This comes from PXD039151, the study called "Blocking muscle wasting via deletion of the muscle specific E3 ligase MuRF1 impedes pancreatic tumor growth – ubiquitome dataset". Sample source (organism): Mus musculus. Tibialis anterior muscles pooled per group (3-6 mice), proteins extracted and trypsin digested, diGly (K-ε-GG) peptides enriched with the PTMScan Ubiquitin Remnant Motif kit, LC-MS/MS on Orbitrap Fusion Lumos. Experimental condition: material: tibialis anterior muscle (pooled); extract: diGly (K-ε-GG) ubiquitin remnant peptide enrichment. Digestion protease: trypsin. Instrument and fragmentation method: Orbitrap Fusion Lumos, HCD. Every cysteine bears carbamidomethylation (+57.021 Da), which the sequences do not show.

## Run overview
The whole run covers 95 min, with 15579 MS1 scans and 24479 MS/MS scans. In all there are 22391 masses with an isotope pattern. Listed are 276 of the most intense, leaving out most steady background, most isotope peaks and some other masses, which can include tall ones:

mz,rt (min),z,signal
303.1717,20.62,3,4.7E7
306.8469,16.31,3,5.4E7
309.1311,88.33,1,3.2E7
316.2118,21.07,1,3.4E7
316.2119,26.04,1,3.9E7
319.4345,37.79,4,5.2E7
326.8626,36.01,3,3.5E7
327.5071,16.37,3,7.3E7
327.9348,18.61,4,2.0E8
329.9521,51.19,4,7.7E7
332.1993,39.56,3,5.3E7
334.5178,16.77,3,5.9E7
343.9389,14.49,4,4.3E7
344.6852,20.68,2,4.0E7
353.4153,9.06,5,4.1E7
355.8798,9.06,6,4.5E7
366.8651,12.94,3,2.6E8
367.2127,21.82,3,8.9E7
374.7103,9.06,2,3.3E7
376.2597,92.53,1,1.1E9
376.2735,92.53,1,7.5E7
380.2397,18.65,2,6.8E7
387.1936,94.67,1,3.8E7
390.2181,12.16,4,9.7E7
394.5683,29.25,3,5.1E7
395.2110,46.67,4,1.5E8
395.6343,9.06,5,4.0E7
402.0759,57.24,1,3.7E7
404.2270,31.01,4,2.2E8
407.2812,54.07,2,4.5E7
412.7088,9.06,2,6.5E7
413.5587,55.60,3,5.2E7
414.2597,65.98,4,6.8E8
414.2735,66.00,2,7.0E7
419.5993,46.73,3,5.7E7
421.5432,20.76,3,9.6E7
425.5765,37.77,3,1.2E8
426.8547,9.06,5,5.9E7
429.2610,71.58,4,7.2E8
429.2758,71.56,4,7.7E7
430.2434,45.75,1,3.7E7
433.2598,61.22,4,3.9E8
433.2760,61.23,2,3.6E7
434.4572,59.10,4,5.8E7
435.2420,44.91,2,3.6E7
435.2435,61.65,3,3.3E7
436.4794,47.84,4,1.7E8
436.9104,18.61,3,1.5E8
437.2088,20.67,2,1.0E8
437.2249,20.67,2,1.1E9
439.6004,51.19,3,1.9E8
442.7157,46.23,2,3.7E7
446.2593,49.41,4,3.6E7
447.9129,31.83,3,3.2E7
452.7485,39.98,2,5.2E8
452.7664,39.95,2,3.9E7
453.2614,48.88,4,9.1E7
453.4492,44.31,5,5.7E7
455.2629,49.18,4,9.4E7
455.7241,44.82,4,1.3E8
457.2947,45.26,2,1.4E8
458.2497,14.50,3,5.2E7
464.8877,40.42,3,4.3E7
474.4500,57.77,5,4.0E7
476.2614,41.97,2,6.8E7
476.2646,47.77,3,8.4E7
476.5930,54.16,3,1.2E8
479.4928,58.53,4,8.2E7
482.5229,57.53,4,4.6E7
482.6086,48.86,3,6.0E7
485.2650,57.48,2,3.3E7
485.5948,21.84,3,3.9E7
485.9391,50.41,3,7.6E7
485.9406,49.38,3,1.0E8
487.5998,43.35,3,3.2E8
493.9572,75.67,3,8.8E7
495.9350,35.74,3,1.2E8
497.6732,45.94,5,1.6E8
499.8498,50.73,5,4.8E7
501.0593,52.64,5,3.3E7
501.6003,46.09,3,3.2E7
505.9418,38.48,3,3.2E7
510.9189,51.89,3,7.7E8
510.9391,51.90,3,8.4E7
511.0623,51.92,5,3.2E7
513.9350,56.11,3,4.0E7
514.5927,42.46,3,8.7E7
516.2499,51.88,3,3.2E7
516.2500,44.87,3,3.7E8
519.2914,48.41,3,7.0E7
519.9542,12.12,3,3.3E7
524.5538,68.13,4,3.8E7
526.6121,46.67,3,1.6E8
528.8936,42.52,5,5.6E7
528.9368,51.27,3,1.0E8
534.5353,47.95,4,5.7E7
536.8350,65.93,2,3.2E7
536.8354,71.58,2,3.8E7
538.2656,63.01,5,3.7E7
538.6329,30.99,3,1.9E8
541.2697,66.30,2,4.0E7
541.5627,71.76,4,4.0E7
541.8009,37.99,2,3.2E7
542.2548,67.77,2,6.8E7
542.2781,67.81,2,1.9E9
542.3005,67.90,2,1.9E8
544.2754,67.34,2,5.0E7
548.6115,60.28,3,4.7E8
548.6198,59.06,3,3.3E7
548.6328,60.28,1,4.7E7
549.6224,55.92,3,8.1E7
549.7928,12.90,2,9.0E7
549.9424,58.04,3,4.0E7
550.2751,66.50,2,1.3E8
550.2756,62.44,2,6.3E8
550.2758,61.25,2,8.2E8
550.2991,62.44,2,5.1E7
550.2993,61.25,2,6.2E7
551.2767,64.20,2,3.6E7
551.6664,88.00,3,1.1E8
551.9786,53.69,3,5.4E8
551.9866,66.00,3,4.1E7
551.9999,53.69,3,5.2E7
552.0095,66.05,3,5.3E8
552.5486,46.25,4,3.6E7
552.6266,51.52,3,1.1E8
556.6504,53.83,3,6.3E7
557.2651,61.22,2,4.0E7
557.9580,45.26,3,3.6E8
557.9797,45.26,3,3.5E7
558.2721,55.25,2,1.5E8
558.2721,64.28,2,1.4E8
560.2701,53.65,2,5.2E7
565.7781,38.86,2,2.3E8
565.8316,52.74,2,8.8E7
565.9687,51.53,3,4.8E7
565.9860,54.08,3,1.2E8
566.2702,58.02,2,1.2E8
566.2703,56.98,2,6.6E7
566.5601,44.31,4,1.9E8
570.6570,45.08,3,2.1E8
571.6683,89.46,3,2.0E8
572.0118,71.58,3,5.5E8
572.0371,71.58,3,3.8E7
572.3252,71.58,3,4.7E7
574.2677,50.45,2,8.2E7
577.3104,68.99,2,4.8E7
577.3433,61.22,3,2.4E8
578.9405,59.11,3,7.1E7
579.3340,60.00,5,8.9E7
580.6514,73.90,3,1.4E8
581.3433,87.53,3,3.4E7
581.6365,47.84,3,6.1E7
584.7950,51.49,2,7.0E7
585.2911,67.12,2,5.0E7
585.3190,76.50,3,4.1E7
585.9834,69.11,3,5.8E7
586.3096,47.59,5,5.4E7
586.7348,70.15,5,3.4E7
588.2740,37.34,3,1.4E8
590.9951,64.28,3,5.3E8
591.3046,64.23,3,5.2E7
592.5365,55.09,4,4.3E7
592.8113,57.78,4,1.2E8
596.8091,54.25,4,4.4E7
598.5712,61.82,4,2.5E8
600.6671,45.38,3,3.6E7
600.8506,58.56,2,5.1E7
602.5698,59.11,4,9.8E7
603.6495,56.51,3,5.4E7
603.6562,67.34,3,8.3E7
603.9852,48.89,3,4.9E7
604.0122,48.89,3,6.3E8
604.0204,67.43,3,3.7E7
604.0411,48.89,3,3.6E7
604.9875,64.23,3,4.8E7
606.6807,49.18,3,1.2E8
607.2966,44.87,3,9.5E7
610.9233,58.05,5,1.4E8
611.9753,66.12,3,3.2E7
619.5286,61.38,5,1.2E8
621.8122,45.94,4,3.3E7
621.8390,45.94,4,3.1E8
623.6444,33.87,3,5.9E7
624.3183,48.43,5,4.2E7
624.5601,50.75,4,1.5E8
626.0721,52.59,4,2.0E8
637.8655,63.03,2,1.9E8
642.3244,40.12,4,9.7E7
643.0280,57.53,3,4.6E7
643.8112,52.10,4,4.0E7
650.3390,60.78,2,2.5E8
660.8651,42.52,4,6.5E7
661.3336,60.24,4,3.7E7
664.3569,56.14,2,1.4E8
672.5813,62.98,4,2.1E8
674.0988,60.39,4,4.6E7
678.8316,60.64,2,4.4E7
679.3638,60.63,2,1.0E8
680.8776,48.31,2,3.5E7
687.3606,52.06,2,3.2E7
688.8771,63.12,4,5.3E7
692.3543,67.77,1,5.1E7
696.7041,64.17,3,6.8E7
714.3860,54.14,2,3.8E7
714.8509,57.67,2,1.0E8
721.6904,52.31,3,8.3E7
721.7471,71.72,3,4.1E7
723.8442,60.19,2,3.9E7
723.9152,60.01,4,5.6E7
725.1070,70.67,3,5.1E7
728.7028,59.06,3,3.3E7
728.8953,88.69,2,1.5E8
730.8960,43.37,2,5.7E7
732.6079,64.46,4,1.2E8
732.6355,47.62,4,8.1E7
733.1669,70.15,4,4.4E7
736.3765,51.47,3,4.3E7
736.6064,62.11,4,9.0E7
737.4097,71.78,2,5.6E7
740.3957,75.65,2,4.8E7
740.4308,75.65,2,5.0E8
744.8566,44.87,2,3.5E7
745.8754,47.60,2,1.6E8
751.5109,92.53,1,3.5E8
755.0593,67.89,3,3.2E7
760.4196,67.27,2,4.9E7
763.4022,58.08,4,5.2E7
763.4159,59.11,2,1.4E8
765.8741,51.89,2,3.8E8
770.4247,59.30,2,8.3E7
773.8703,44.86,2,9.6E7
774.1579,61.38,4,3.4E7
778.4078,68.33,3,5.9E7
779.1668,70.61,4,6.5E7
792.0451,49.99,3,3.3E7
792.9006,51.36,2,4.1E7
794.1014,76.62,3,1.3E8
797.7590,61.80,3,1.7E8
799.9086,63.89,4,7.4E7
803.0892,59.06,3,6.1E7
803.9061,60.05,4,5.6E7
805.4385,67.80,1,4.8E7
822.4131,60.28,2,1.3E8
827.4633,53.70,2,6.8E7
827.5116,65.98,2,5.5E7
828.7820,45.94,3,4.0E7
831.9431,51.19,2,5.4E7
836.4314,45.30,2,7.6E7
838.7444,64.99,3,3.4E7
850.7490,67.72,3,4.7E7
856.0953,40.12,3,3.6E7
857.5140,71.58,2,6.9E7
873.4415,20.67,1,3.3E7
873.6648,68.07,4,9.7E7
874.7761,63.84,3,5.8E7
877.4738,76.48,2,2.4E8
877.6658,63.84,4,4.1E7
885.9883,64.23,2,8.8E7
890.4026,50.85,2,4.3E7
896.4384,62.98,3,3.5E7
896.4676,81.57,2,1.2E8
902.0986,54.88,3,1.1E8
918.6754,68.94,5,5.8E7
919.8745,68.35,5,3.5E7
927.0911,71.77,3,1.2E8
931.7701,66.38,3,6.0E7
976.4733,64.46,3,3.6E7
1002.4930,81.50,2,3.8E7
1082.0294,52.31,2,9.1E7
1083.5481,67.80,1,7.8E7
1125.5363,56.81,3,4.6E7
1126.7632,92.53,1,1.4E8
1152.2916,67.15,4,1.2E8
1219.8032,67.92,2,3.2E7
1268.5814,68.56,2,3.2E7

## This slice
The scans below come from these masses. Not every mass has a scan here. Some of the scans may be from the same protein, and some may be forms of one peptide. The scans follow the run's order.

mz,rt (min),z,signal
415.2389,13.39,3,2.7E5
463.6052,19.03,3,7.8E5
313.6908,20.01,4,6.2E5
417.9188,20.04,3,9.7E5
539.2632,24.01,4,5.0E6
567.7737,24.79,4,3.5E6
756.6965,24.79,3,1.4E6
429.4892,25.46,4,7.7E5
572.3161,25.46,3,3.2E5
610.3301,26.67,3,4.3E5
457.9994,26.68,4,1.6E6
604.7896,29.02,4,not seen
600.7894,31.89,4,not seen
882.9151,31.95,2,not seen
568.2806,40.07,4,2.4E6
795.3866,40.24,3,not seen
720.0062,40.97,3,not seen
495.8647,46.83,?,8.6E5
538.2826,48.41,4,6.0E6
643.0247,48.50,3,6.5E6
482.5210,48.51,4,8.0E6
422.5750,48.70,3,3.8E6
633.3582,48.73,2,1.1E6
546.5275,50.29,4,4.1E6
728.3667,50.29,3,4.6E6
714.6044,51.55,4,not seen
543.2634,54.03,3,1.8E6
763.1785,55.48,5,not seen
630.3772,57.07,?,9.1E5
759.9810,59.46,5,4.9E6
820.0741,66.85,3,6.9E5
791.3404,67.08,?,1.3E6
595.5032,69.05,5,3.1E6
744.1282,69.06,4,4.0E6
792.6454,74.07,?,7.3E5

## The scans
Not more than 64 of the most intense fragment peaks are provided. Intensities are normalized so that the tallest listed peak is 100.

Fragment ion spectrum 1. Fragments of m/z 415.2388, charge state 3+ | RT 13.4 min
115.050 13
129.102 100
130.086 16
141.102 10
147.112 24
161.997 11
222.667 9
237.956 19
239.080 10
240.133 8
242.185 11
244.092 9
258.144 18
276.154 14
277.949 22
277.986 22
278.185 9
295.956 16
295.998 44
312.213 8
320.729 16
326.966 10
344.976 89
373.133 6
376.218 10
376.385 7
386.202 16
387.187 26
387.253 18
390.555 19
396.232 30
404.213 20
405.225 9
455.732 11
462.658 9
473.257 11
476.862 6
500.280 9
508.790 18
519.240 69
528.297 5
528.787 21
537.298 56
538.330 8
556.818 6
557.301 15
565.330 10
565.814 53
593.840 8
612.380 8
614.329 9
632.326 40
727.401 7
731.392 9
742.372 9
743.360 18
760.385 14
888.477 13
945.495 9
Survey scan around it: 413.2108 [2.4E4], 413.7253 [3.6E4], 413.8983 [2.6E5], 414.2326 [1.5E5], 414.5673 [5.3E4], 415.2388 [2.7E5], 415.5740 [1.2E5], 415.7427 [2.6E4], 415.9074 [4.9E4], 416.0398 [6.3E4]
Fragment assignments:
ion	m/z
y1-H2O+	129.102
y1-NH3+	130.086
y1+	147.112
y2-H2O+	258.144
y2+	276.154
DQE internal	373.133
y3-H2O+	386.202
y3-NH3+	387.187
y3+	404.213
y4+	519.240
y8-NH3++	557.301
y8++	565.814
b4+	612.380
y5+	632.326
y6-H2O+	742.372
y6-NH3+	743.360
y6+	760.385
y7+	888.477
Ranking:
#1 IK(gg)KQIDQEK	leaning
#2 IKK(gg)QIDQEK	doubtful
Protein: Myosin-4 (Myh4, Q5SX39)

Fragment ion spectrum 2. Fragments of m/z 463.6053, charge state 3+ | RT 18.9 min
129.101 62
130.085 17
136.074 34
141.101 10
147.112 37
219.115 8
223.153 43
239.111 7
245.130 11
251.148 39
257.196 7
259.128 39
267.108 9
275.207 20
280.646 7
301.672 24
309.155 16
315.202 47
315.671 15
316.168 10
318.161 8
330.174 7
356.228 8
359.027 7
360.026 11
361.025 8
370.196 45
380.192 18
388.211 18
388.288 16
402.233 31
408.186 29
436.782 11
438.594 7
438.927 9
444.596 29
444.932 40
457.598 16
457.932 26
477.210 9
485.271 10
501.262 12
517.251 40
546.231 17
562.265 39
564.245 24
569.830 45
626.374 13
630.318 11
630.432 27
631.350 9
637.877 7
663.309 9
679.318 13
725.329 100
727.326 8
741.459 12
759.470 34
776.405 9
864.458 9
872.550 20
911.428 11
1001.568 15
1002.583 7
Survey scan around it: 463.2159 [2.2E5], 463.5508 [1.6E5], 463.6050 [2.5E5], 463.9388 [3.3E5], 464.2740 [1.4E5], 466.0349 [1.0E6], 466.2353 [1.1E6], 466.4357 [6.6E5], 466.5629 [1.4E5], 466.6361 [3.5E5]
Fragment assignments:
ion	m/z
y1-H2O+	129.101
y1-NH3+	130.085
y1+	147.112
a2+	223.153
HE-CO internal	239.111
b2+	251.148
y2-H2O+	257.196
b4++	259.128
HE internal	267.108
y2+	275.207
b5++	315.671
K(gg)I internal	356.228
b3-H2O+	370.196
b6++	380.192
b3+	388.211
y3+	388.288
y6++	436.782
parent-H2O+++	457.598
parent-NH3+++	457.932
LEK(gg) internal	485.271
b7++	501.262
b4+	517.251
y8++	569.830
y9++	626.374
y4+	630.432
y5-H2O+	741.459
y5+	759.470
y6+	872.550
Ranking:
#1 HIHELEK(gg)IKK	confident
Protein: Myosin-4 (Myh4, Q5SX39) (or a close relative)

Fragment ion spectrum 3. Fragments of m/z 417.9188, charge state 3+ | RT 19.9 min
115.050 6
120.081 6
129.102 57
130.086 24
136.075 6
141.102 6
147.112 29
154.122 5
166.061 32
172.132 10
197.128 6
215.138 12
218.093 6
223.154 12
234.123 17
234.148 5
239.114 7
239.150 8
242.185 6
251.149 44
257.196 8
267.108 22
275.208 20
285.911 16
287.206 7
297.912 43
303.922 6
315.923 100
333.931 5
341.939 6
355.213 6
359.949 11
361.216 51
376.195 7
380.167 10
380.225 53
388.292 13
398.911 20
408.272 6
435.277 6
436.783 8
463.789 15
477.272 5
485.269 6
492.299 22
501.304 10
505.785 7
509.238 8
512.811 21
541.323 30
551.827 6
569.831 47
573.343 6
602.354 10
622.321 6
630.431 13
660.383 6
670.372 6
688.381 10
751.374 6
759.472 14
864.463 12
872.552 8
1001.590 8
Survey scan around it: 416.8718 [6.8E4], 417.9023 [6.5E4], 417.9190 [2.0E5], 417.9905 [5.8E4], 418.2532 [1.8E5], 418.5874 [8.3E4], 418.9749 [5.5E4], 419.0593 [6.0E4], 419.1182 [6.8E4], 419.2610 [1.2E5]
Compared with scan 2, the neutral mass is about 137.06 Da lighter. Recurring here: that scan's y1+, y2+, y3+, y4+, y5+, y6+, y6++ and y8++. Moved by the same mass: that scan's b3+ to 251.149 (b2+ here).
Fragment assignments:
ion	m/z
y1-H2O+	129.102
y1-NH3+	130.086
y1+	147.112
a2+	223.154
b2+	251.149
y2-H2O+	257.196
y2+	275.208
y8+++	380.225
y3+	388.292
y6++	436.783
LEK(gg) internal	485.269
y7-H2O++	492.299
y7++	501.304
HELE internal	509.238
y8++	569.831
b5+	622.321
y4+	630.431
y5+	759.472
b6+	864.463
y6+	872.552
y7+	1001.590
Ranking:
#1 IHELEK(gg)IKK	confident
Protein: Myosin-4 (Myh4, Q5SX39) (or a close relative)

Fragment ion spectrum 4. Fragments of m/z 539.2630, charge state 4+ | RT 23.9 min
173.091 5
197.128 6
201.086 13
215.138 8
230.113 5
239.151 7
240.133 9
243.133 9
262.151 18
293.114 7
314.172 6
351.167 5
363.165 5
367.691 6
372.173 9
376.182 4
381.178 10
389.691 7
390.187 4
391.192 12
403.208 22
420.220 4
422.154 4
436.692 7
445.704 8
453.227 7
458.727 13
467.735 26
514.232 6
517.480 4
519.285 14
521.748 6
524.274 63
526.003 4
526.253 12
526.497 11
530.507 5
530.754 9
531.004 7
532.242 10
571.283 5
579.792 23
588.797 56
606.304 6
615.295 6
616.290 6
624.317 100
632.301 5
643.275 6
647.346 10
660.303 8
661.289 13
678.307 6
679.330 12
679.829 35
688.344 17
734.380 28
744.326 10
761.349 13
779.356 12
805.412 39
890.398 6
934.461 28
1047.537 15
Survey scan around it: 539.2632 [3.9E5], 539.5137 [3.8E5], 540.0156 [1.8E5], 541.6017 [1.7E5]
Fragment assignments:
ion	m/z
AE-CO internal	173.091
AE internal	201.086
EL-CO internal	215.138
TQ internal	230.113
b2-H2O+	239.151
b2-NH3+	240.133
EL internal	243.133
y2+	262.151
YE internal	293.114
AEL internal	314.172
y6++	367.691
ELE internal	372.173
b6-H2O++	381.178
b6++	390.187
y3+	391.192
y7++	403.208
b3+	420.220
YEE internal	422.154
b7-NH3++	445.704
y8-H2O++	458.727
y8++	467.735
y4+	519.285
y9++	524.274
b4-NH3+	532.242
y10-H2O++	579.792
y10++	588.797
y11++	624.317
y5+	647.346
b5-H2O+	660.303
b5-NH3+	661.289
b5+	678.307
y12-H2O++	679.330
y12-NH3++	679.829
y12++	688.344
y6+	734.380
b6-H2O+	761.349
b6+	779.356
y7+	805.412
b7-NH3+	890.398
y8+	934.461
y9+	1047.537
Ranking:
#1 QKYEETQAELEASQKESR	confident
Protein: Myosin-4 (Myh4, Q5SX39)

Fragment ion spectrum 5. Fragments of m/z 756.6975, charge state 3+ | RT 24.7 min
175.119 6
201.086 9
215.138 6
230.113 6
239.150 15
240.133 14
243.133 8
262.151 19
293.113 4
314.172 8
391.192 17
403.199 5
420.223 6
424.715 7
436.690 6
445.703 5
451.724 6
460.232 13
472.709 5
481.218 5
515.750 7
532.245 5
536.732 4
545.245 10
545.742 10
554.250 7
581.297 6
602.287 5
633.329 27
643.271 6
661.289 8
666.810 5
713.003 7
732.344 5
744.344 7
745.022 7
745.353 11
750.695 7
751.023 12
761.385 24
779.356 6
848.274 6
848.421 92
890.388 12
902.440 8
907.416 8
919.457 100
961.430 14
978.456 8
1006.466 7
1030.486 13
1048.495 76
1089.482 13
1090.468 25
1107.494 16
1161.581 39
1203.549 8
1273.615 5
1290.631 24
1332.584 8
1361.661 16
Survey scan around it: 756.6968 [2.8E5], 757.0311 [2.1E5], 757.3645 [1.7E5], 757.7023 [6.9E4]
Against scan 4, this peptide measures about 114.05 Da heavier. Shared peaks include that scan's b3+, b6+, y2+ and y3+. Shifted by that mass, divided by the ion's charge: scan 4's y4+ to 633.329, y5+ to 761.385, y6+ to 848.421, y6++ to 424.715, y7+ to 919.457.
Fragment assignments:
ion	m/z
y1+	175.119
AE internal	201.086
EL-CO internal	215.138
TQ internal	230.113
b2-H2O+	239.150
b2-NH3+	240.133
EL internal	243.133
y2+	262.151
YE internal	293.113
AEL internal	314.172
y3+	391.192
b3-NH3+	403.199
b3+	420.223
y6++	424.715
b7-NH3++	445.703
y7-NH3++	451.724
y7++	460.232
b8-NH3++	481.218
y8-H2O++	515.750
b4-NH3+	532.245
b9-H2O++	545.245
b9-NH3++	545.742
b9++	554.250
y9++	581.297
y4+	633.329
b5-NH3+	661.289
parent-H2O+++	750.695
parent-NH3+++	751.023
y5+	761.385
b6+	779.356
y6+	848.421
b7-NH3+	890.388
y7-NH3+	902.440
b7+	907.416
y7+	919.457
b8-NH3+	961.430
b8+	978.456
y16++	1006.466
y8-H2O+	1030.486
y8+	1048.495
b9-H2O+	1089.482
b9-NH3+	1090.468
b9+	1107.494
y9+	1161.581
b10-NH3+	1203.549
y10+	1290.631
b11-NH3+	1332.584
y11+	1361.661
Ranking:
#1 QKYEETQAELEASQK(gg)ESR	confident
Protein: Myosin-4 (Myh4, Q5SX39)

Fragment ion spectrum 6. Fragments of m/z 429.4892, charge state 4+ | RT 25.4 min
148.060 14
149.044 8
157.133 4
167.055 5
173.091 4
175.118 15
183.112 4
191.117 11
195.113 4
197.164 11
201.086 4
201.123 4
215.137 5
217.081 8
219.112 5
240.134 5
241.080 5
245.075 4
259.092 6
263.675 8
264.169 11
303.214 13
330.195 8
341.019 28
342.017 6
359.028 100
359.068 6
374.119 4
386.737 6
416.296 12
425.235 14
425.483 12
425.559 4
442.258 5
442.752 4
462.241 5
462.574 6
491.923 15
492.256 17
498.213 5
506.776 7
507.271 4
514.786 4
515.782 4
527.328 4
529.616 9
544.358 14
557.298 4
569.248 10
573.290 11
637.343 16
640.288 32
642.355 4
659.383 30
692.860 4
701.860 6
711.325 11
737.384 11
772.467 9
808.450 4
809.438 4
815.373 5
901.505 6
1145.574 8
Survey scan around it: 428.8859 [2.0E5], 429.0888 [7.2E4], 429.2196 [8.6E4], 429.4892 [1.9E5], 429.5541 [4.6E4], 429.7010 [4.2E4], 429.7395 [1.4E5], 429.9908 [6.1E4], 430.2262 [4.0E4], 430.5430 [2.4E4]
Fragment assignments:
ion	m/z
y1+	175.118
y4-NH3++	264.169
y2+	303.214
y5++	330.195
DEE internal	374.119
y6++	386.737
y3+	416.296
y10+++	425.235
b4+	442.258
y7-NH3++	442.752
y12+++	491.923
y12+++ iso1	492.256
y8-H2O++	506.776
y8-NH3++	507.271
y8++	515.782
y4-NH3+	527.328
y13+++	529.616
y4+	544.358
y9++	573.290
y10++	637.343
y5-NH3+	642.355
y5+	659.383
y11-H2O++	692.860
y11++	701.860
y12++	737.384
y6+	772.467
y7+	901.505
y9+	1145.574
Ranking:
#1 KIAEKDEEIDQLKR	confident
Protein: Myosin-4 (Myh4, Q5SX39) (or a close relative)

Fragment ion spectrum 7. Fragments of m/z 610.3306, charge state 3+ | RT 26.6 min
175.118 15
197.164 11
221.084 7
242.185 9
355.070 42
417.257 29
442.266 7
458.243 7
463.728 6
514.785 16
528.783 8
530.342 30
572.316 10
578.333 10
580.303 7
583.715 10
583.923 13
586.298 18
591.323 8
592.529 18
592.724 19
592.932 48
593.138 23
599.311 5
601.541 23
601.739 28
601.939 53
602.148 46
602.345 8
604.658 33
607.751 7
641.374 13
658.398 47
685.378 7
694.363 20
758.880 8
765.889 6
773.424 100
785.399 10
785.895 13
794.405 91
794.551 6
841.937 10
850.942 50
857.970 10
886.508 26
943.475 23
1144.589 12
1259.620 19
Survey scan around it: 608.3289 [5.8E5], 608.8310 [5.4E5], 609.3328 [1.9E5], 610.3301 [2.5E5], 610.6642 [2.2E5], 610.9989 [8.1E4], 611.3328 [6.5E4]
Relative to scan 6, this peptide measures about 114.04 Da heavier. Recurring here: that scan's b4+ and y1+. Shifted by that mass: that scan's y2+ to 417.257, y3+ to 530.342, y4+ to 658.398, y5+ to 773.424, y6+ to 886.508.
Fragment assignments:
ion	m/z
y1+	175.118
b2+	242.185
y2+	417.257
b4+	442.266
b8-NH3++	463.728
b9++	528.783
y3+	530.342
b10++	586.298
DQLK(gg) internal	599.311
parent-NH3+++	604.658
y4-NH3+	641.374
y4+	658.398
b6+	685.378
y10++	694.363
y11++	758.880
y5+	773.424
y12-H2O++	785.399
y12-NH3++	785.895
y12++	794.405
y13-H2O++	841.937
y13++	850.942
y6+	886.508
b8+	943.475
y8+	1144.589
y9+	1259.620
Ranking:
#1 KIAEKDEEIDQLK(gg)R	confident
Protein: Myosin-4 (Myh4, Q5SX39) (or a close relative)

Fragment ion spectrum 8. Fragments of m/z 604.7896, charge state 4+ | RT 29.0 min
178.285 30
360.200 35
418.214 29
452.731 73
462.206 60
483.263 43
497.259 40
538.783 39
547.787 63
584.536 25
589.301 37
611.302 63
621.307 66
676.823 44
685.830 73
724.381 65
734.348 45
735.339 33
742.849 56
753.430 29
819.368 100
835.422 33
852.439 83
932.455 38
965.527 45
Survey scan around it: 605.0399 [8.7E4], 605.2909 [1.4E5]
Fragment assignments:
ion	m/z
y3+	360.200
y7-NH3++	418.214
y8++	483.263
y4+	497.259
y9-H2O++	538.783
y9++	547.787
y5+	611.302
y10++	621.307
y11-H2O++	676.823
y11++	685.830
y6+	724.381
y12++	742.849
b6+	819.368
y7-NH3+	835.422
y7+	852.439
b7+	932.455
y8+	965.527
Ranking:
#1 KK(gg)M(ox)EGDLNEM(ox)EIQLNHANR	leaning
#2 K(gg)KM(ox)EGDLNEM(ox)EIQLNHANR	doubtful
Protein: Myosin-4 (Myh4, Q5SX39) (or a close relative)

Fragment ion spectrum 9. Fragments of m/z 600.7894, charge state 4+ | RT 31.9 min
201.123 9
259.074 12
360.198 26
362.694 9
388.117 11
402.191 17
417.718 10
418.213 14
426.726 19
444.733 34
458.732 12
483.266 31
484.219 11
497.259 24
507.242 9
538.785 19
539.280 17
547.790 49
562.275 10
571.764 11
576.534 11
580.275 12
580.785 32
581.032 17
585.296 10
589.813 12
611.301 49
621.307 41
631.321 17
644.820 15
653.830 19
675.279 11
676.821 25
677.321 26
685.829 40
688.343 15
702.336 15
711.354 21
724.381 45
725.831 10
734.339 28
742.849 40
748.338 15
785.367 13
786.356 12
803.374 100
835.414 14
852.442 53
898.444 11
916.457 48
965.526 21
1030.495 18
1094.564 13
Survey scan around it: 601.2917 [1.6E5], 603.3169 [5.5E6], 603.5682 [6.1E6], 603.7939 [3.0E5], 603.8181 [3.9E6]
Fragment assignments:
ion	m/z
y3+	360.198
y6++	362.694
b6++	402.191
y7-NH3++	418.213
y7++	426.726
b7++	458.732
y8++	483.266
y4+	497.259
b8-NH3++	507.242
y9-H2O++	538.785
y9-NH3++	539.280
y9++	547.790
b9-NH3++	571.764
b9++	580.275
y5+	611.301
y10++	621.307
b4+	631.321
y11-CH4SO++	653.830
y11-H2O++	676.821
y11-NH3++	677.321
y11++	685.829
b5+	688.343
y6+	724.381
y12-NH3++	734.339
y12++	742.849
b6-H2O+	785.367
b6-NH3+	786.356
b6+	803.374
y7-NH3+	835.414
y7+	852.442
b7-H2O+	898.444
b7+	916.457
y8+	965.526
b8+	1030.495
y9+	1094.564
Ranking:
#1 KK(gg)MEGDLNEM(ox)EIQLNHANR	leaning
#2 K(gg)KMEGDLNEM(ox)EIQLNHANR	doubtful
Protein: Myosin-4 (Myh4, Q5SX39) (or a close relative)

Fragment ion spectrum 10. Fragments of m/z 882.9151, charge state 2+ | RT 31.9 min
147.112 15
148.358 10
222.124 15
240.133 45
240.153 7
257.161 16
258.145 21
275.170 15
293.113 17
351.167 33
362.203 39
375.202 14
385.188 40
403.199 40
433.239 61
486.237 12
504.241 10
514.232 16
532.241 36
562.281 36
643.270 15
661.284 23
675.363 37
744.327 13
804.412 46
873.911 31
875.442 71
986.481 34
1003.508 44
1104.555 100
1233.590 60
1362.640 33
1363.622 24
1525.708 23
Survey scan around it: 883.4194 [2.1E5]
Fragment assignments:
ion	m/z
y1+	147.112
b2-H2O+	222.124
b2+	240.133
y2-H2O+	257.161
y2-NH3+	258.145
y2+	275.170
YE internal	293.113
y3+	362.203
a3+	375.202
b3-H2O+	385.188
b3+	403.199
y4+	433.239
a4+	504.241
b4-H2O+	514.232
b4+	532.241
y5+	562.281
b5-H2O+	643.270
b5+	661.284
y6+	675.363
b6-H2O+	744.327
y7+	804.412
parent-H2O++	873.911
y8+	875.442
y9-NH3+	986.481
y9+	1003.508
y10+	1104.555
y11+	1233.590
y12+	1362.640
y13+	1525.708
Ranking:
#1 (pyro)-QKYEETQAELEASQK	confident
Protein: Myosin-4 (Myh4, Q5SX39)

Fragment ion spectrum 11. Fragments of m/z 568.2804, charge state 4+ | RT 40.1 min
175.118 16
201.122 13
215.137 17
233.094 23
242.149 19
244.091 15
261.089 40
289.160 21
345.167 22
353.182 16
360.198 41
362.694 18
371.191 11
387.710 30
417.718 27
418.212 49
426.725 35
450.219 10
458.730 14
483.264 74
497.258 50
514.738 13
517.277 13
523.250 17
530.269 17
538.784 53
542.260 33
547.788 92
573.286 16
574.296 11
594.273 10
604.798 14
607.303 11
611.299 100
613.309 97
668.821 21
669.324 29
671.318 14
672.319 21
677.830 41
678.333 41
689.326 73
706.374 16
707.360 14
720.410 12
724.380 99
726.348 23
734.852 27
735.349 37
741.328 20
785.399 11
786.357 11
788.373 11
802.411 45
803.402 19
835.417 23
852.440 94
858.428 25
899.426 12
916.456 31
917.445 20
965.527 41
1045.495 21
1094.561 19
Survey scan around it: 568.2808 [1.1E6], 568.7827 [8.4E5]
Fragment assignments:
ion	m/z
y1+	175.118
ME-CO internal	233.094
IQ internal	242.149
NE internal	244.091
ME internal	261.089
y2+	289.160
b6++	345.167
EIQ-H2O internal	353.182
y3+	360.198
y6++	362.694
EIQ internal	371.191
y7-NH3++	418.212
y7++	426.725
b8-NH3++	450.219
b8++	458.730
y8++	483.264
y4+	497.258
b9-NH3++	514.738
b4+	517.277
b9++	523.250
y9-H2O++	538.784
y9++	547.788
b5+	574.296
y5-NH3+	594.273
y10-NH3++	604.798
y5+	611.299
y10++	613.309
y11-H2O++	668.821
y11-NH3++	669.324
b6-H2O+	671.318
y11++	677.830
y11++ iso1	678.333
b6+	689.326
y6-NH3+	707.360
y6+	724.380
y12-NH3++	726.348
y12++	734.852
y12++ iso1	735.349
b7+	802.411
y7-NH3+	835.417
y7+	852.440
b8-NH3+	899.426
b8+	916.456
y8+	965.527
b9+	1045.495
y9+	1094.561
Ranking:
#1 KKMEGDLNEMEIQLNHANR	confident
Protein: Myosin-4 (Myh4, Q5SX39) (or a close relative)

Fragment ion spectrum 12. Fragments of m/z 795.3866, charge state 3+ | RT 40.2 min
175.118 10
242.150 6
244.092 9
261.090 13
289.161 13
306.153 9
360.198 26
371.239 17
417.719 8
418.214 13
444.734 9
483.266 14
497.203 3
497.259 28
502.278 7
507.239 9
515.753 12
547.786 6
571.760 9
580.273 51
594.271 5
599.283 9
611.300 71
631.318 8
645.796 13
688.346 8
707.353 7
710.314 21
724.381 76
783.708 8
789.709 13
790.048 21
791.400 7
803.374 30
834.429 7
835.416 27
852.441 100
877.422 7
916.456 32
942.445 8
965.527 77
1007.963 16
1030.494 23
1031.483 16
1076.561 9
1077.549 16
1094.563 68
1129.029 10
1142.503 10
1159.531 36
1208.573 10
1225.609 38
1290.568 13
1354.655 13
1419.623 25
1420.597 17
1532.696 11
Relative to scan 11, the neutral mass is about 114.05 Da heavier. Recurring here: scan 11's y4+, y5+, y6+, y7+, y8+, y8++, y9+ and y9++. Shifted by that mass: scan 11's b4+ to 631.318, b5+ to 688.346, b6+ to 803.374, b7+ to 916.456, b8+ to 1030.494.
Fragment assignments:
ion	m/z
y1+	175.118
IQ internal	242.150
NE internal	244.092
ME internal	261.090
y2+	289.161
y5++	306.153
y3+	360.198
b2+	371.239
y7-NH3++	418.214
y8++	483.266
y4+	497.259
b3+	502.278
b8-NH3++	507.239
b8++	515.753
y9++	547.786
b9-NH3++	571.760
b9++	580.273
y5-NH3+	594.271
y5+	611.300
b4+	631.318
b10++	645.796
b5+	688.346
y6-NH3+	707.353
b11++	710.314
y6+	724.381
parent-NH3+++	789.709
parent-NH3+++ iso1	790.048
y13++	791.400
b6+	803.374
y7-NH3+	835.416
y7+	852.441
y15++	877.422
b7+	916.456
y8+	965.527
b8+	1030.494
y9-H2O+	1076.561
y9-NH3+	1077.549
y9+	1094.563
b9-NH3+	1142.503
b9+	1159.531
y10-NH3+	1208.573
y10+	1225.609
b10+	1290.568
y11+	1354.655
b11+	1419.623
b12+	1532.696
Ranking:
#1 KK(gg)MEGDLNEMEIQLNHANR	leaning
#2 K(gg)KMEGDLNEMEIQLNHANR	doubtful
Protein: Myosin-4 (Myh4, Q5SX39) (or a close relative)

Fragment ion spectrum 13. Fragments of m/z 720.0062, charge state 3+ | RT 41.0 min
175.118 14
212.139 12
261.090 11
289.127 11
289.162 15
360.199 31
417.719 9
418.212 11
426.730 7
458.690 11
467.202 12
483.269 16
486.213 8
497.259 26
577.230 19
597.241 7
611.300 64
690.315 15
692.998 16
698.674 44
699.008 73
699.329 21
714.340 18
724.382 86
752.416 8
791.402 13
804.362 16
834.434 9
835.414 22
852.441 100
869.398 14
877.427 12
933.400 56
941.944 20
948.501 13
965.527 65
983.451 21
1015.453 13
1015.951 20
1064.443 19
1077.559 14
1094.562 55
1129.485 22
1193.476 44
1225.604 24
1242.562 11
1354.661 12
Against scan 11, the neutral mass is about 112.10 Da lighter. Shared peaks include scan 11's y4+, y5+, y6+, y7+, y7++, y8+, y8++ and y9+. Shifted by that mass, divided by the ion's charge: scan 11's b6+ to 577.230 (b5+ here), b7+ to 690.315 (b6+ here), b8+ to 804.362 (b7+ here), b9+ to 933.400 (b8+ here), b9++ to 467.202 (b8++ here).
Fragment assignments:
ion	m/z
y1+	175.118
b2-CH4SO+	212.139
EM internal	261.090
y2+	289.162
y3+	360.199
y7-NH3++	418.212
y7++	426.730
b8-NH3++	458.690
b8++	467.202
y8++	483.269
y4+	497.259
b5+	577.230
b10++	597.241
y5+	611.300
b6+	690.315
parent-CH4SO+++	698.674
parent-CH4SO+++ iso1	699.008
parent-NH3+++	714.340
y6+	724.382
y13++	791.402
b7+	804.362
y7-NH3+	835.414
y7+	852.441
b8-CH4SO+	869.398
y15++	877.427
b8+	933.400
y16++	941.944
y8-NH3+	948.501
y8+	965.527
b17-H2O++	983.451
y17++	1015.453
y17++ iso1	1015.951
b9+	1064.443
y9-NH3+	1077.559
y9+	1094.562
b10-CH4SO+	1129.485
b10+	1193.476
y10+	1225.604
b11-CH4SO+	1242.562
y11+	1354.661
Ranking:
#1 KM(ox)EGDLNEMEIQLNHANR	confident
Protein: Myosin-4 (Myh4, Q5SX39) (or a close relative)

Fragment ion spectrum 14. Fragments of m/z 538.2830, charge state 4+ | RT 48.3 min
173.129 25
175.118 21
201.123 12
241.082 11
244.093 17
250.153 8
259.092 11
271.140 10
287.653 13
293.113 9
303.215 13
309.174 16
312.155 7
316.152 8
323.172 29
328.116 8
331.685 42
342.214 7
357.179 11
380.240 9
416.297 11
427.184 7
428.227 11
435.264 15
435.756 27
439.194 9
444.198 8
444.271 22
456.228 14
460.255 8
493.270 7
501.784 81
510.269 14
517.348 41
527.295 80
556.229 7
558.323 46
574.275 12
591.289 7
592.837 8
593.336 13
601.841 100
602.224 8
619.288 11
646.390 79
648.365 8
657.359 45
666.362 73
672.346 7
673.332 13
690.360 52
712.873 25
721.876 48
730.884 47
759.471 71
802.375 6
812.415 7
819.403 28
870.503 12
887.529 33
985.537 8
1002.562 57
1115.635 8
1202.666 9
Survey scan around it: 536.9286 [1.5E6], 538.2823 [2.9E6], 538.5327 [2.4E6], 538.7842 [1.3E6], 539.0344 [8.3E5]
Fragment assignments:
ion	m/z
SL-CO internal	173.129
y1+	175.118
SL internal	201.123
EE-H2O internal	241.082
DQ internal	244.093
EE internal	259.092
YE internal	293.113
y2+	303.215
SLD internal	316.152
b2+	342.214
LDQ internal	357.179
y6++	380.240
y3+	416.297
K(gg)NA internal	428.227
y7-H2O++	435.264
y7-NH3++	435.756
y7++	444.271
y8-NH3++	493.270
y8++	501.784
b4-NH3+	510.269
y4+	517.348
b4+	527.295
y9++	558.323
K(gg)NAY internal	591.289
y10-H2O++	592.837
y10-NH3++	593.336
y10++	601.841
y5+	646.390
y11-H2O++	657.359
y11++	666.362
b5-H2O+	672.346
b5-NH3+	673.332
b5+	690.360
y12-H2O++	721.876
y12++	730.884
y6+	759.471
b6-NH3+	802.375
y13++	812.415
b6+	819.403
y7-NH3+	870.503
y7+	887.529
y8-NH3+	985.537
y8+	1002.562
y9+	1115.635
y10+	1202.666
Ranking:
#1 VK(gg)NAYEESLDQLETLKR	confident
Protein: Myosin-4 (Myh4, Q5SX39)

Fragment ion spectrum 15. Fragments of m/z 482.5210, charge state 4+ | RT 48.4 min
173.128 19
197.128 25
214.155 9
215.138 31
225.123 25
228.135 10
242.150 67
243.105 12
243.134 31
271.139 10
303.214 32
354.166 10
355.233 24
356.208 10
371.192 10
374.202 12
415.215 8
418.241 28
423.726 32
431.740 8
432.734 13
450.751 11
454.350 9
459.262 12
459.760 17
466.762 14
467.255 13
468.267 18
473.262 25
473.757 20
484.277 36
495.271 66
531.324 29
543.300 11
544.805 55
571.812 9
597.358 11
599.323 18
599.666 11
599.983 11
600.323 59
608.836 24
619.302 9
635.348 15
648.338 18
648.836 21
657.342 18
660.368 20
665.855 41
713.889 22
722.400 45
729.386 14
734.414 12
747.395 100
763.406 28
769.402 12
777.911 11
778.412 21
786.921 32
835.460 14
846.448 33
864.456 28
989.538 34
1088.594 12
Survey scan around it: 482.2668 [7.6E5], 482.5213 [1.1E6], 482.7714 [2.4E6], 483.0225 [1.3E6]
Fragment assignments:
ion	m/z
a2+	214.155
LE-CO internal	215.138
b2-NH3+	225.123
LN internal	228.135
b2+	242.150
LE internal	243.134
y2+	303.214
b3+	355.233
QLE internal	371.192
y6++	374.202
y3+	418.241
b4-NH3+	467.255
b4+	484.277
y7++	495.271
y4+	531.324
y8++	544.805
b5+	597.358
y9-NH3++	600.323
y9++	608.836
y10-NH3++	657.342
y5+	660.368
y10++	665.855
y11-NH3++	713.889
y11++	722.400
y6-H2O+	729.386
y6+	747.395
y12-H2O++	777.911
y12-NH3++	778.412
y12++	786.921
y7+	989.538
y8+	1088.594
Ranking:
#1 IQLELNQVK(gg)SEIDRK	confident
Protein: Myosin-4 (Myh4, Q5SX39) (or a close relative)

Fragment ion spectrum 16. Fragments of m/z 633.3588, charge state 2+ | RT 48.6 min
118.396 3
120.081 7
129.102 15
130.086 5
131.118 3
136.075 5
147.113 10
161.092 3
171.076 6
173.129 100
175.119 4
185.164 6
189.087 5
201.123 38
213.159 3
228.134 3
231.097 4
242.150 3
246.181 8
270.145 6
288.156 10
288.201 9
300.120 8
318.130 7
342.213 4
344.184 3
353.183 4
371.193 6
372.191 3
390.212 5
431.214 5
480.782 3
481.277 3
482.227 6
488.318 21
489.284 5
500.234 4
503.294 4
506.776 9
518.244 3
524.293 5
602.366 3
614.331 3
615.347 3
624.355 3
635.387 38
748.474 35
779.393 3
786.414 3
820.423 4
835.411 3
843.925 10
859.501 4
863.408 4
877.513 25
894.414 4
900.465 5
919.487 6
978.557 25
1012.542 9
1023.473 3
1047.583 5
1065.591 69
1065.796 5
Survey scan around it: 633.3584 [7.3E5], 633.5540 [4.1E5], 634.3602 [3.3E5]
Fragment assignments:
ion	m/z
immonium F	120.081
y1-H2O+	129.102
y1-NH3+	130.086
y1+	147.113
ST-CO internal	161.092
ST-H2O internal	171.076
a2+	173.129
ST internal	189.087
b2+	201.123
TE internal	231.097
y2+	246.181
b3-H2O+	270.145
b3+	288.156
STE-H2O internal	300.120
STE internal	318.130
K(gg)V internal	342.213
TEL internal	344.184
b4-H2O+	371.193
FK(gg) internal	390.212
LSTE internal	431.214
y7-H2O++	480.782
y3+	488.318
FK(gg)V internal	489.284
b5-H2O+	500.234
LFK(gg) internal	503.294
b5+	518.244
y8-H2O++	524.293
LFK(gg)V internal	602.366
parent-H2O++	624.355
y4+	635.387
y5+	748.474
y6-H2O+	859.501
y6+	877.513
y7+	978.557
y8-H2O+	1047.583
y8+	1065.591
Ranking:
#1 SLSTELFK(gg)VK	confident
Protein: Myosin-4 (Myh4, Q5SX39)

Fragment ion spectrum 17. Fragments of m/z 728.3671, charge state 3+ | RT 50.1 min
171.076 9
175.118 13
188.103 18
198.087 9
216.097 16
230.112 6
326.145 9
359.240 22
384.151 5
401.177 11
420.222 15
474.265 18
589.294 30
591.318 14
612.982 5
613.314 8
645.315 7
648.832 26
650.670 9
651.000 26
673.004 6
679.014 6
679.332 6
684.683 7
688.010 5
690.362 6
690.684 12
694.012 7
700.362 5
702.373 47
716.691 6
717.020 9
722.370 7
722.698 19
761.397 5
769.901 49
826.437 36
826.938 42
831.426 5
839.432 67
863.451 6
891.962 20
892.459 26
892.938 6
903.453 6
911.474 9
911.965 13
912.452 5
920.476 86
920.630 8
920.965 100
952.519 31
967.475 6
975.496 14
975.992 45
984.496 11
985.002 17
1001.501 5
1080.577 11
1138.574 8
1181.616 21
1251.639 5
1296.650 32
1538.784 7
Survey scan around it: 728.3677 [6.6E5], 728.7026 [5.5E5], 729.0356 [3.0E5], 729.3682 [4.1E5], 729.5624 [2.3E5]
Fragment assignments:
ion	m/z
y1+	175.118
a2+	188.103
b2-H2O+	198.087
b2+	216.097
TQ internal	230.112
b3-H2O+	326.145
y3+	359.240
b4-NH3+	384.151
b4+	401.177
y7++	420.222
y4+	474.265
y5+	589.294
y10++	591.318
y11++	648.832
y6+	702.373
parent-H2O+++	722.370
parent-NH3+++	722.698
y12-NH3++	761.397
y12++	769.901
y13++	826.437
y13++ iso1	826.938
y7+	839.432
y14++	891.962
y14++ iso1	892.459
y15-H2O++	911.474
y15-NH3++	911.965
y15++	920.476
y8+	952.519
y16-H2O++	975.496
y16-NH3++	975.992
y16++	984.496
y16++ iso1	985.002
y9+	1080.577
y10+	1181.616
y11+	1296.650
y12+	1538.784
Ranking:
#1 NTQGMLK(gg)DTQLHLDDALR	confident
Protein: Myosin-4 (Myh4, Q5SX39)

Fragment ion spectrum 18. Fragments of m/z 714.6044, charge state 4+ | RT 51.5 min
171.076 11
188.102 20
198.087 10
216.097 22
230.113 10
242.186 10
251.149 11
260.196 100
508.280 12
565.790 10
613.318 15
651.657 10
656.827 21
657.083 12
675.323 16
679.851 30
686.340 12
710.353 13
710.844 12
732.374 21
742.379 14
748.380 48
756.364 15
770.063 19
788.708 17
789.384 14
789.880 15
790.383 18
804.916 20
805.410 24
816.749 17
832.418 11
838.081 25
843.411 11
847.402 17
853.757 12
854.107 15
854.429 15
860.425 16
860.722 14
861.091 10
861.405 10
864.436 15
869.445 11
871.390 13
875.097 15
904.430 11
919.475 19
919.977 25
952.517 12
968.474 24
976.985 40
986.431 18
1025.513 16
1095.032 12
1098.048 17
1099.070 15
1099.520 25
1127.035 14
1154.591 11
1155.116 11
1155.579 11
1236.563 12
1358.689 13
Fragment assignments:
ion	m/z
a2+	188.102
b2-H2O+	198.087
b2+	216.097
TQ internal	230.113
y2-H2O+	242.186
LH internal	251.149
y2+	260.196
y9++	508.280
y10++	565.790
y16+++	613.318
y17+++	651.657
y6+	675.323
y12++	679.851
parent-NH3++++	710.353
y18+++	732.374
y13++	748.380
y19+++	770.063
b20+++	789.384
y14++	804.916
y21+++	838.081
y15-NH3++	860.425
y16++	919.475
y16++ iso1	919.977
y17-NH3++	968.474
y17++	976.985
y18++	1098.048
y19++	1154.591
y12+	1358.689
Ranking:
#1 NTQGM(ox)LK(gg)DTQLHLDDALRGQDDLK	confident
Protein: Myosin-4 (Myh4, Q5SX39)

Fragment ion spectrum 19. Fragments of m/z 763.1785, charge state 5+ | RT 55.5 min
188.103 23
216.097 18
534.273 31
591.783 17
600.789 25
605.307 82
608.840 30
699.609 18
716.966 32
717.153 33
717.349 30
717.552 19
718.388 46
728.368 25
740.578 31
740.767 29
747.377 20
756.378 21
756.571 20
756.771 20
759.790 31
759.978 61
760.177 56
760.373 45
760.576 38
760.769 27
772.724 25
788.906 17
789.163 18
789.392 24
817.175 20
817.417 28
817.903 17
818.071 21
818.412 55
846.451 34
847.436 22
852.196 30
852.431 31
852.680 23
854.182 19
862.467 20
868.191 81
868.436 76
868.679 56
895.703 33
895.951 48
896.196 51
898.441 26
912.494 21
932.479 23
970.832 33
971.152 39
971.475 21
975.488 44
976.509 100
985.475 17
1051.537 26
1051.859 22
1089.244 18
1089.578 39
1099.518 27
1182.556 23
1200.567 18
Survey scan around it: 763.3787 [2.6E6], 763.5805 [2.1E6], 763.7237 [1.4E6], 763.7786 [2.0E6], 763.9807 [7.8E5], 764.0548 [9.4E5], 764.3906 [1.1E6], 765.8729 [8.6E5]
Fragment assignments:
ion	m/z
a2+	188.103
b2+	216.097
y4+	534.273
y5+	605.307
y10++	608.840
y6+	718.388
b20+++	789.392
y21+++	818.071
y21+++ iso1	818.412
y7+	846.451
y8+	975.488
Ranking:
#1 NTQGM(ox)LK(gg)DTQLHLDDALRGQDDLKEQLAMVER	leaning
#2 NTQGM(ox)LKDTQLHLDDALRGQDDLK(gg)EQLAMVER	doubtful
Protein: Myosin-4 (Myh4, Q5SX39)

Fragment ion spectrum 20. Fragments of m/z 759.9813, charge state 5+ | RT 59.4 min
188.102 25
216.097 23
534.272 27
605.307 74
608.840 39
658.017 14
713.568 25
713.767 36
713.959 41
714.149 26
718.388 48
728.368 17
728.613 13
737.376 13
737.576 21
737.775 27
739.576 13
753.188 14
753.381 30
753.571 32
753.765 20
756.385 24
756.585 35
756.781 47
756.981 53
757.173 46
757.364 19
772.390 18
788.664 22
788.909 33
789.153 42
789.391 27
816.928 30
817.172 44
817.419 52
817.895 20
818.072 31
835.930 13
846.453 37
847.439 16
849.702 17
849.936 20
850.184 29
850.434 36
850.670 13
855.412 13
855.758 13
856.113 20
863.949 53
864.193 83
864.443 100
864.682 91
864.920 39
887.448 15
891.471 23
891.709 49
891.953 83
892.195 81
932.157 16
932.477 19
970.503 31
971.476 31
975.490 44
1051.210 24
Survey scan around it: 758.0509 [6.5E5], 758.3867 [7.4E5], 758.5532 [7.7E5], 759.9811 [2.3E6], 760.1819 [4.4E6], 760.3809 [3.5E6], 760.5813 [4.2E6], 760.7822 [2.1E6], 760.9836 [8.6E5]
Fragment assignments:
ion	m/z
a2+	188.102
b2+	216.097
y4+	534.272
y5+	605.307
y10++	608.840
y17+++	658.017
y6+	718.388
parent-H2O^5	756.385
parent-NH3^5	756.585
parent-NH3^5 iso1	756.781
parent-NH3^5 iso2	756.981
y20+++	772.390
b13-H2O++	788.909
b13-NH3++	789.391
y21+++	818.072
y7+	846.453
b14++	855.412
y22+++	855.758
b7+	887.448
y24+++	932.157
y25+++	970.503
y8+	975.490
y26+++	1051.210
Ranking:
#1 NTQGMLK(gg)DTQLHLDDALRGQDDLKEQLAMVER	leaning
#2 NTQGMLKDTQLHLDDALRGQDDLK(gg)EQLAMVER	doubtful
Protein: Myosin-4 (Myh4, Q5SX39)

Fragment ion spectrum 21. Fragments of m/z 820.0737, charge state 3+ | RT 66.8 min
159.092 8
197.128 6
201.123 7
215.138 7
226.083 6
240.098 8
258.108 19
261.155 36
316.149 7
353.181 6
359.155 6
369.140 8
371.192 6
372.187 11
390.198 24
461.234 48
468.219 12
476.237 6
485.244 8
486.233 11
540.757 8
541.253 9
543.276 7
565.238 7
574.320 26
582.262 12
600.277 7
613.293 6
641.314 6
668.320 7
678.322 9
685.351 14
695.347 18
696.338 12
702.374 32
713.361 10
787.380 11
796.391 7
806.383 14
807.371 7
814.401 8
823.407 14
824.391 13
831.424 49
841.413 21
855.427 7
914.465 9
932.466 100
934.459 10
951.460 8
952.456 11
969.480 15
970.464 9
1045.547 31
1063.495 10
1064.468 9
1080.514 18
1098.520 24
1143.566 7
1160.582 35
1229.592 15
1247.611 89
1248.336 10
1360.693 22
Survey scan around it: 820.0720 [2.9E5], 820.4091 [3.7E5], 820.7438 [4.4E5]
Fragment assignments:
ion	m/z
LT-H2O internal	197.128
IS internal	201.123
LT internal	215.138
b2-H2O+	226.083
QE-H2O internal	240.098
QE internal	258.108
y3+	261.155
ISD internal	316.149
QEI-H2O internal	353.181
TEQ internal	359.155
QEI internal	371.192
y4-H2O+	372.187
y4+	390.198
y5+	461.234
b3-H2O+	468.219
b7-H2O++	476.237
b7++	485.244
b3+	486.233
b8-H2O++	540.757
b8-NH3++	541.253
y6+	574.320
b4-H2O+	582.262
b4+	600.277
b10-NH3++	641.314
y7-NH3+	685.351
b5-H2O+	695.347
b5-NH3+	696.338
y7+	702.374
b5+	713.361
b13++	814.401
b6-H2O+	823.407
b6-NH3+	824.391
y8+	831.424
b6+	841.413
y9-H2O+	914.465
y9+	932.466
b7-H2O+	951.460
b7-NH3+	952.456
b7+	969.480
y10+	1045.547
b8-H2O+	1080.514
b8+	1098.520
y11-NH3+	1143.566
y11+	1160.582
y12-H2O+	1229.592
y12+	1247.611
y13+	1360.693
Ranking:
#1 ENK(gg)NLQQEISDLTEQIAEGGK	confident
Protein: Myosin-4 (Myh4, Q5SX39) (or a close relative)

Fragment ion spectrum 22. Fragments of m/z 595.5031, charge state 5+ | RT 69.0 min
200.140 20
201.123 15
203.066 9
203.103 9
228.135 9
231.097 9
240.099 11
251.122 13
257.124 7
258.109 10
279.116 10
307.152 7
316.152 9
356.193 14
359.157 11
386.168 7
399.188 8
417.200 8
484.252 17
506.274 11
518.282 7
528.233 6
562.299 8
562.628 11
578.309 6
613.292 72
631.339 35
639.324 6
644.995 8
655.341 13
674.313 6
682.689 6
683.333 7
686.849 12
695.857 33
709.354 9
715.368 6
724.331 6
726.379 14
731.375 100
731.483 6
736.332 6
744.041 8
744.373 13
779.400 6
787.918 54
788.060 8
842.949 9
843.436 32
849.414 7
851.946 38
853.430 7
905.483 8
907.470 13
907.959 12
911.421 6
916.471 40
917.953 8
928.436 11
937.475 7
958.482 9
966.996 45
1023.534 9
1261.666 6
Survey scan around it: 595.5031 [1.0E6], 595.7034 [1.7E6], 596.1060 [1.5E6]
Fragment assignments:
ion	m/z
a2+	200.140
IS internal	201.123
SD internal	203.066
TE-CO internal	203.103
b2+	228.135
TE internal	231.097
QE-H2O internal	240.099
QQ internal	257.124
QE internal	258.109
ISD internal	316.152
b3+	356.193
TEQ internal	359.157
QQE internal	386.168
SDLT internal	417.200
b4+	484.252
y4+	518.282
b5+	613.292
y10++	631.339
y16+++	644.995
y5+	655.341
y17+++	682.689
y11-H2O++	686.849
y11++	695.857
b6-NH3+	709.354
b6+	726.379
y12++	731.375
y13-NH3++	779.400
y13++	787.918
y14-H2O++	842.949
y14-NH3++	843.436
y14++	851.946
y7+	905.483
y15-H2O++	907.470
y15-NH3++	907.959
y15++	916.471
b8+	928.436
y16-NH3++	958.482
y16++	966.996
y17++	1023.534
y10+	1261.666
Ranking:
#1 NLQQEISDLTEQIAEGGK(gg)HIHELEK	confident
Protein: Myosin-4 (Myh4, Q5SX39) (or a close relative)

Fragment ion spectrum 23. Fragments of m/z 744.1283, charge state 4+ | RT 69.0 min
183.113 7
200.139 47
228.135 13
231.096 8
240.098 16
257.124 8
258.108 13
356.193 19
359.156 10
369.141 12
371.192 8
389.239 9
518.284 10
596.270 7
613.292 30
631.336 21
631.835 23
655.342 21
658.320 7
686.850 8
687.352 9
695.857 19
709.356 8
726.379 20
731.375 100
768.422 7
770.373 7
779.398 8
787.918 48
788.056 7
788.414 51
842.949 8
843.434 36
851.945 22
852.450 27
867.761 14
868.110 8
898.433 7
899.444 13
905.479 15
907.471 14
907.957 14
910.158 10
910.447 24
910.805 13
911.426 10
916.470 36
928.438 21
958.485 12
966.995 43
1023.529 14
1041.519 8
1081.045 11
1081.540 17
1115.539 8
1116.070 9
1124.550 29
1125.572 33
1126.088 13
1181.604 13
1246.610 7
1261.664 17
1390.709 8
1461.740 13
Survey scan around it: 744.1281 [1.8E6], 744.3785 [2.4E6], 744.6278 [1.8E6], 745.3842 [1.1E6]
The same neutral mass as scan 22, at another charge and at about the same time. Recurring here: scan 22's y10++, y11++, y12++, y13++, y14++, y15++, y16++ and y17++.
Fragment assignments:
ion	m/z
a2+	200.139
b2+	228.135
TE internal	231.096
QE-H2O internal	240.098
QQ internal	257.124
QE internal	258.108
b3+	356.193
TEQ internal	359.156
QEI internal	371.192
y3+	389.239
y4+	518.284
b5-NH3+	596.270
b5+	613.292
y10++	631.336
y10++ iso1	631.835
y5+	655.342
y11-H2O++	686.850
y11-NH3++	687.352
y11++	695.857
b6-NH3+	709.356
b6+	726.379
y12++	731.375
y6+	768.422
y13-NH3++	779.398
y13++	787.918
y13++ iso1	788.414
y14-H2O++	842.949
y14-NH3++	843.434
y14++	851.945
y14++ iso1	852.450
y7+	905.479
y15-H2O++	907.471
y15-NH3++	907.957
y15++	916.470
b8+	928.438
y16-NH3++	958.485
y16++	966.995
y17++	1023.529
b9+	1041.519
y18++	1081.045
y18++ iso1	1081.540
y19++	1124.550
y10+	1261.664
y11+	1390.709
y12+	1461.740
Ranking:
#1 NLQQEISDLTEQIAEGGK(gg)HIHELEK	confident
Protein: Myosin-4 (Myh4, Q5SX39) (or a close relative)

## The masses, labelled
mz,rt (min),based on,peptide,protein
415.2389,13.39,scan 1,IK(gg)KQIDQEK (site uncertain),Myh4
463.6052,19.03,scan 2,HIHELEK(gg)IKK,Myh4 (or a close relative)
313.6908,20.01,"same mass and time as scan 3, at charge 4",IHELEK(gg)IKK,Myh4 (or a close relative)
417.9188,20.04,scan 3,IHELEK(gg)IKK,Myh4 (or a close relative)
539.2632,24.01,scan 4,QKYEETQAELEASQKESR,Myh4
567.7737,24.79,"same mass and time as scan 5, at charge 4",QKYEETQAELEASQK(gg)ESR,Myh4
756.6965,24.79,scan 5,QKYEETQAELEASQK(gg)ESR,Myh4
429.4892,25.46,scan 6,KIAEKDEEIDQLKR,Myh4 (or a close relative)
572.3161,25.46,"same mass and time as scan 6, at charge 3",KIAEKDEEIDQLKR,Myh4 (or a close relative)
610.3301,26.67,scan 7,KIAEKDEEIDQLK(gg)R,Myh4 (or a close relative)
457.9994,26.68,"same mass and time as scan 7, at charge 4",KIAEKDEEIDQLK(gg)R,Myh4 (or a close relative)
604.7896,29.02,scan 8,KK(gg)M(ox)EGDLNEM(ox)EIQLNHANR (site uncertain),Myh4 (or a close relative)
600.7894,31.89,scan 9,KK(gg)MEGDLNEM(ox)EIQLNHANR (site uncertain),Myh4 (or a close relative)
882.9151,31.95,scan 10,(pyro)-QKYEETQAELEASQK,Myh4
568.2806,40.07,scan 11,KKMEGDLNEMEIQLNHANR,Myh4 (or a close relative)
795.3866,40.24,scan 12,KK(gg)MEGDLNEMEIQLNHANR (site uncertain),Myh4 (or a close relative)
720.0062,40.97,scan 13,KM(ox)EGDLNEMEIQLNHANR,Myh4 (or a close relative)
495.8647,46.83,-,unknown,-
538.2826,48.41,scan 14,VK(gg)NAYEESLDQLETLKR,Myh4
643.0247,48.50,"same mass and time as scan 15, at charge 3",IQLELNQVK(gg)SEIDRK,Myh4 (or a close relative)
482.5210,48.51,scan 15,IQLELNQVK(gg)SEIDRK,Myh4 (or a close relative)
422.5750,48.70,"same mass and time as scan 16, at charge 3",SLSTELFK(gg)VK,Myh4
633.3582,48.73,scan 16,SLSTELFK(gg)VK,Myh4
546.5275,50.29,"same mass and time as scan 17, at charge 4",NTQGMLK(gg)DTQLHLDDALR,Myh4
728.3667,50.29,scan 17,NTQGMLK(gg)DTQLHLDDALR,Myh4
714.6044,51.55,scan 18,NTQGM(ox)LK(gg)DTQLHLDDALRGQDDLK,Myh4
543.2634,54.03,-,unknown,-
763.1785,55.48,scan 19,NTQGM(ox)LK(gg)DTQLHLDDALRGQDDLKEQLAMVER (site uncertain),Myh4
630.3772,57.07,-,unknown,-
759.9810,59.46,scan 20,NTQGMLK(gg)DTQLHLDDALRGQDDLKEQLAMVER (site uncertain),Myh4
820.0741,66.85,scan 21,ENK(gg)NLQQEISDLTEQIAEGGK,Myh4 (or a close relative)
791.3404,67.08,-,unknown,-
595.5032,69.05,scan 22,NLQQEISDLTEQIAEGGK(gg)HIHELEK,Myh4 (or a close relative)
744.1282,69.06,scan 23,NLQQEISDLTEQIAEGGK(gg)HIHELEK,Myh4 (or a close relative)
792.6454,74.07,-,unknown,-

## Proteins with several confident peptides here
- Scans 1, 2, 3, 4, 5, 6, 7, 8, 9, 10, 11, 12, 13, 14, 15, 16, 17, 18, 19, 20, 21, 22 and 23: 16 peptides of Myosin-4 (Myh4, Q5SX39). These scans cover residues 1462-1541, 1565-1592, 1620-1638 and 1649-1680 of its 1939 residues. 8 of the peptides could also come from a close relative.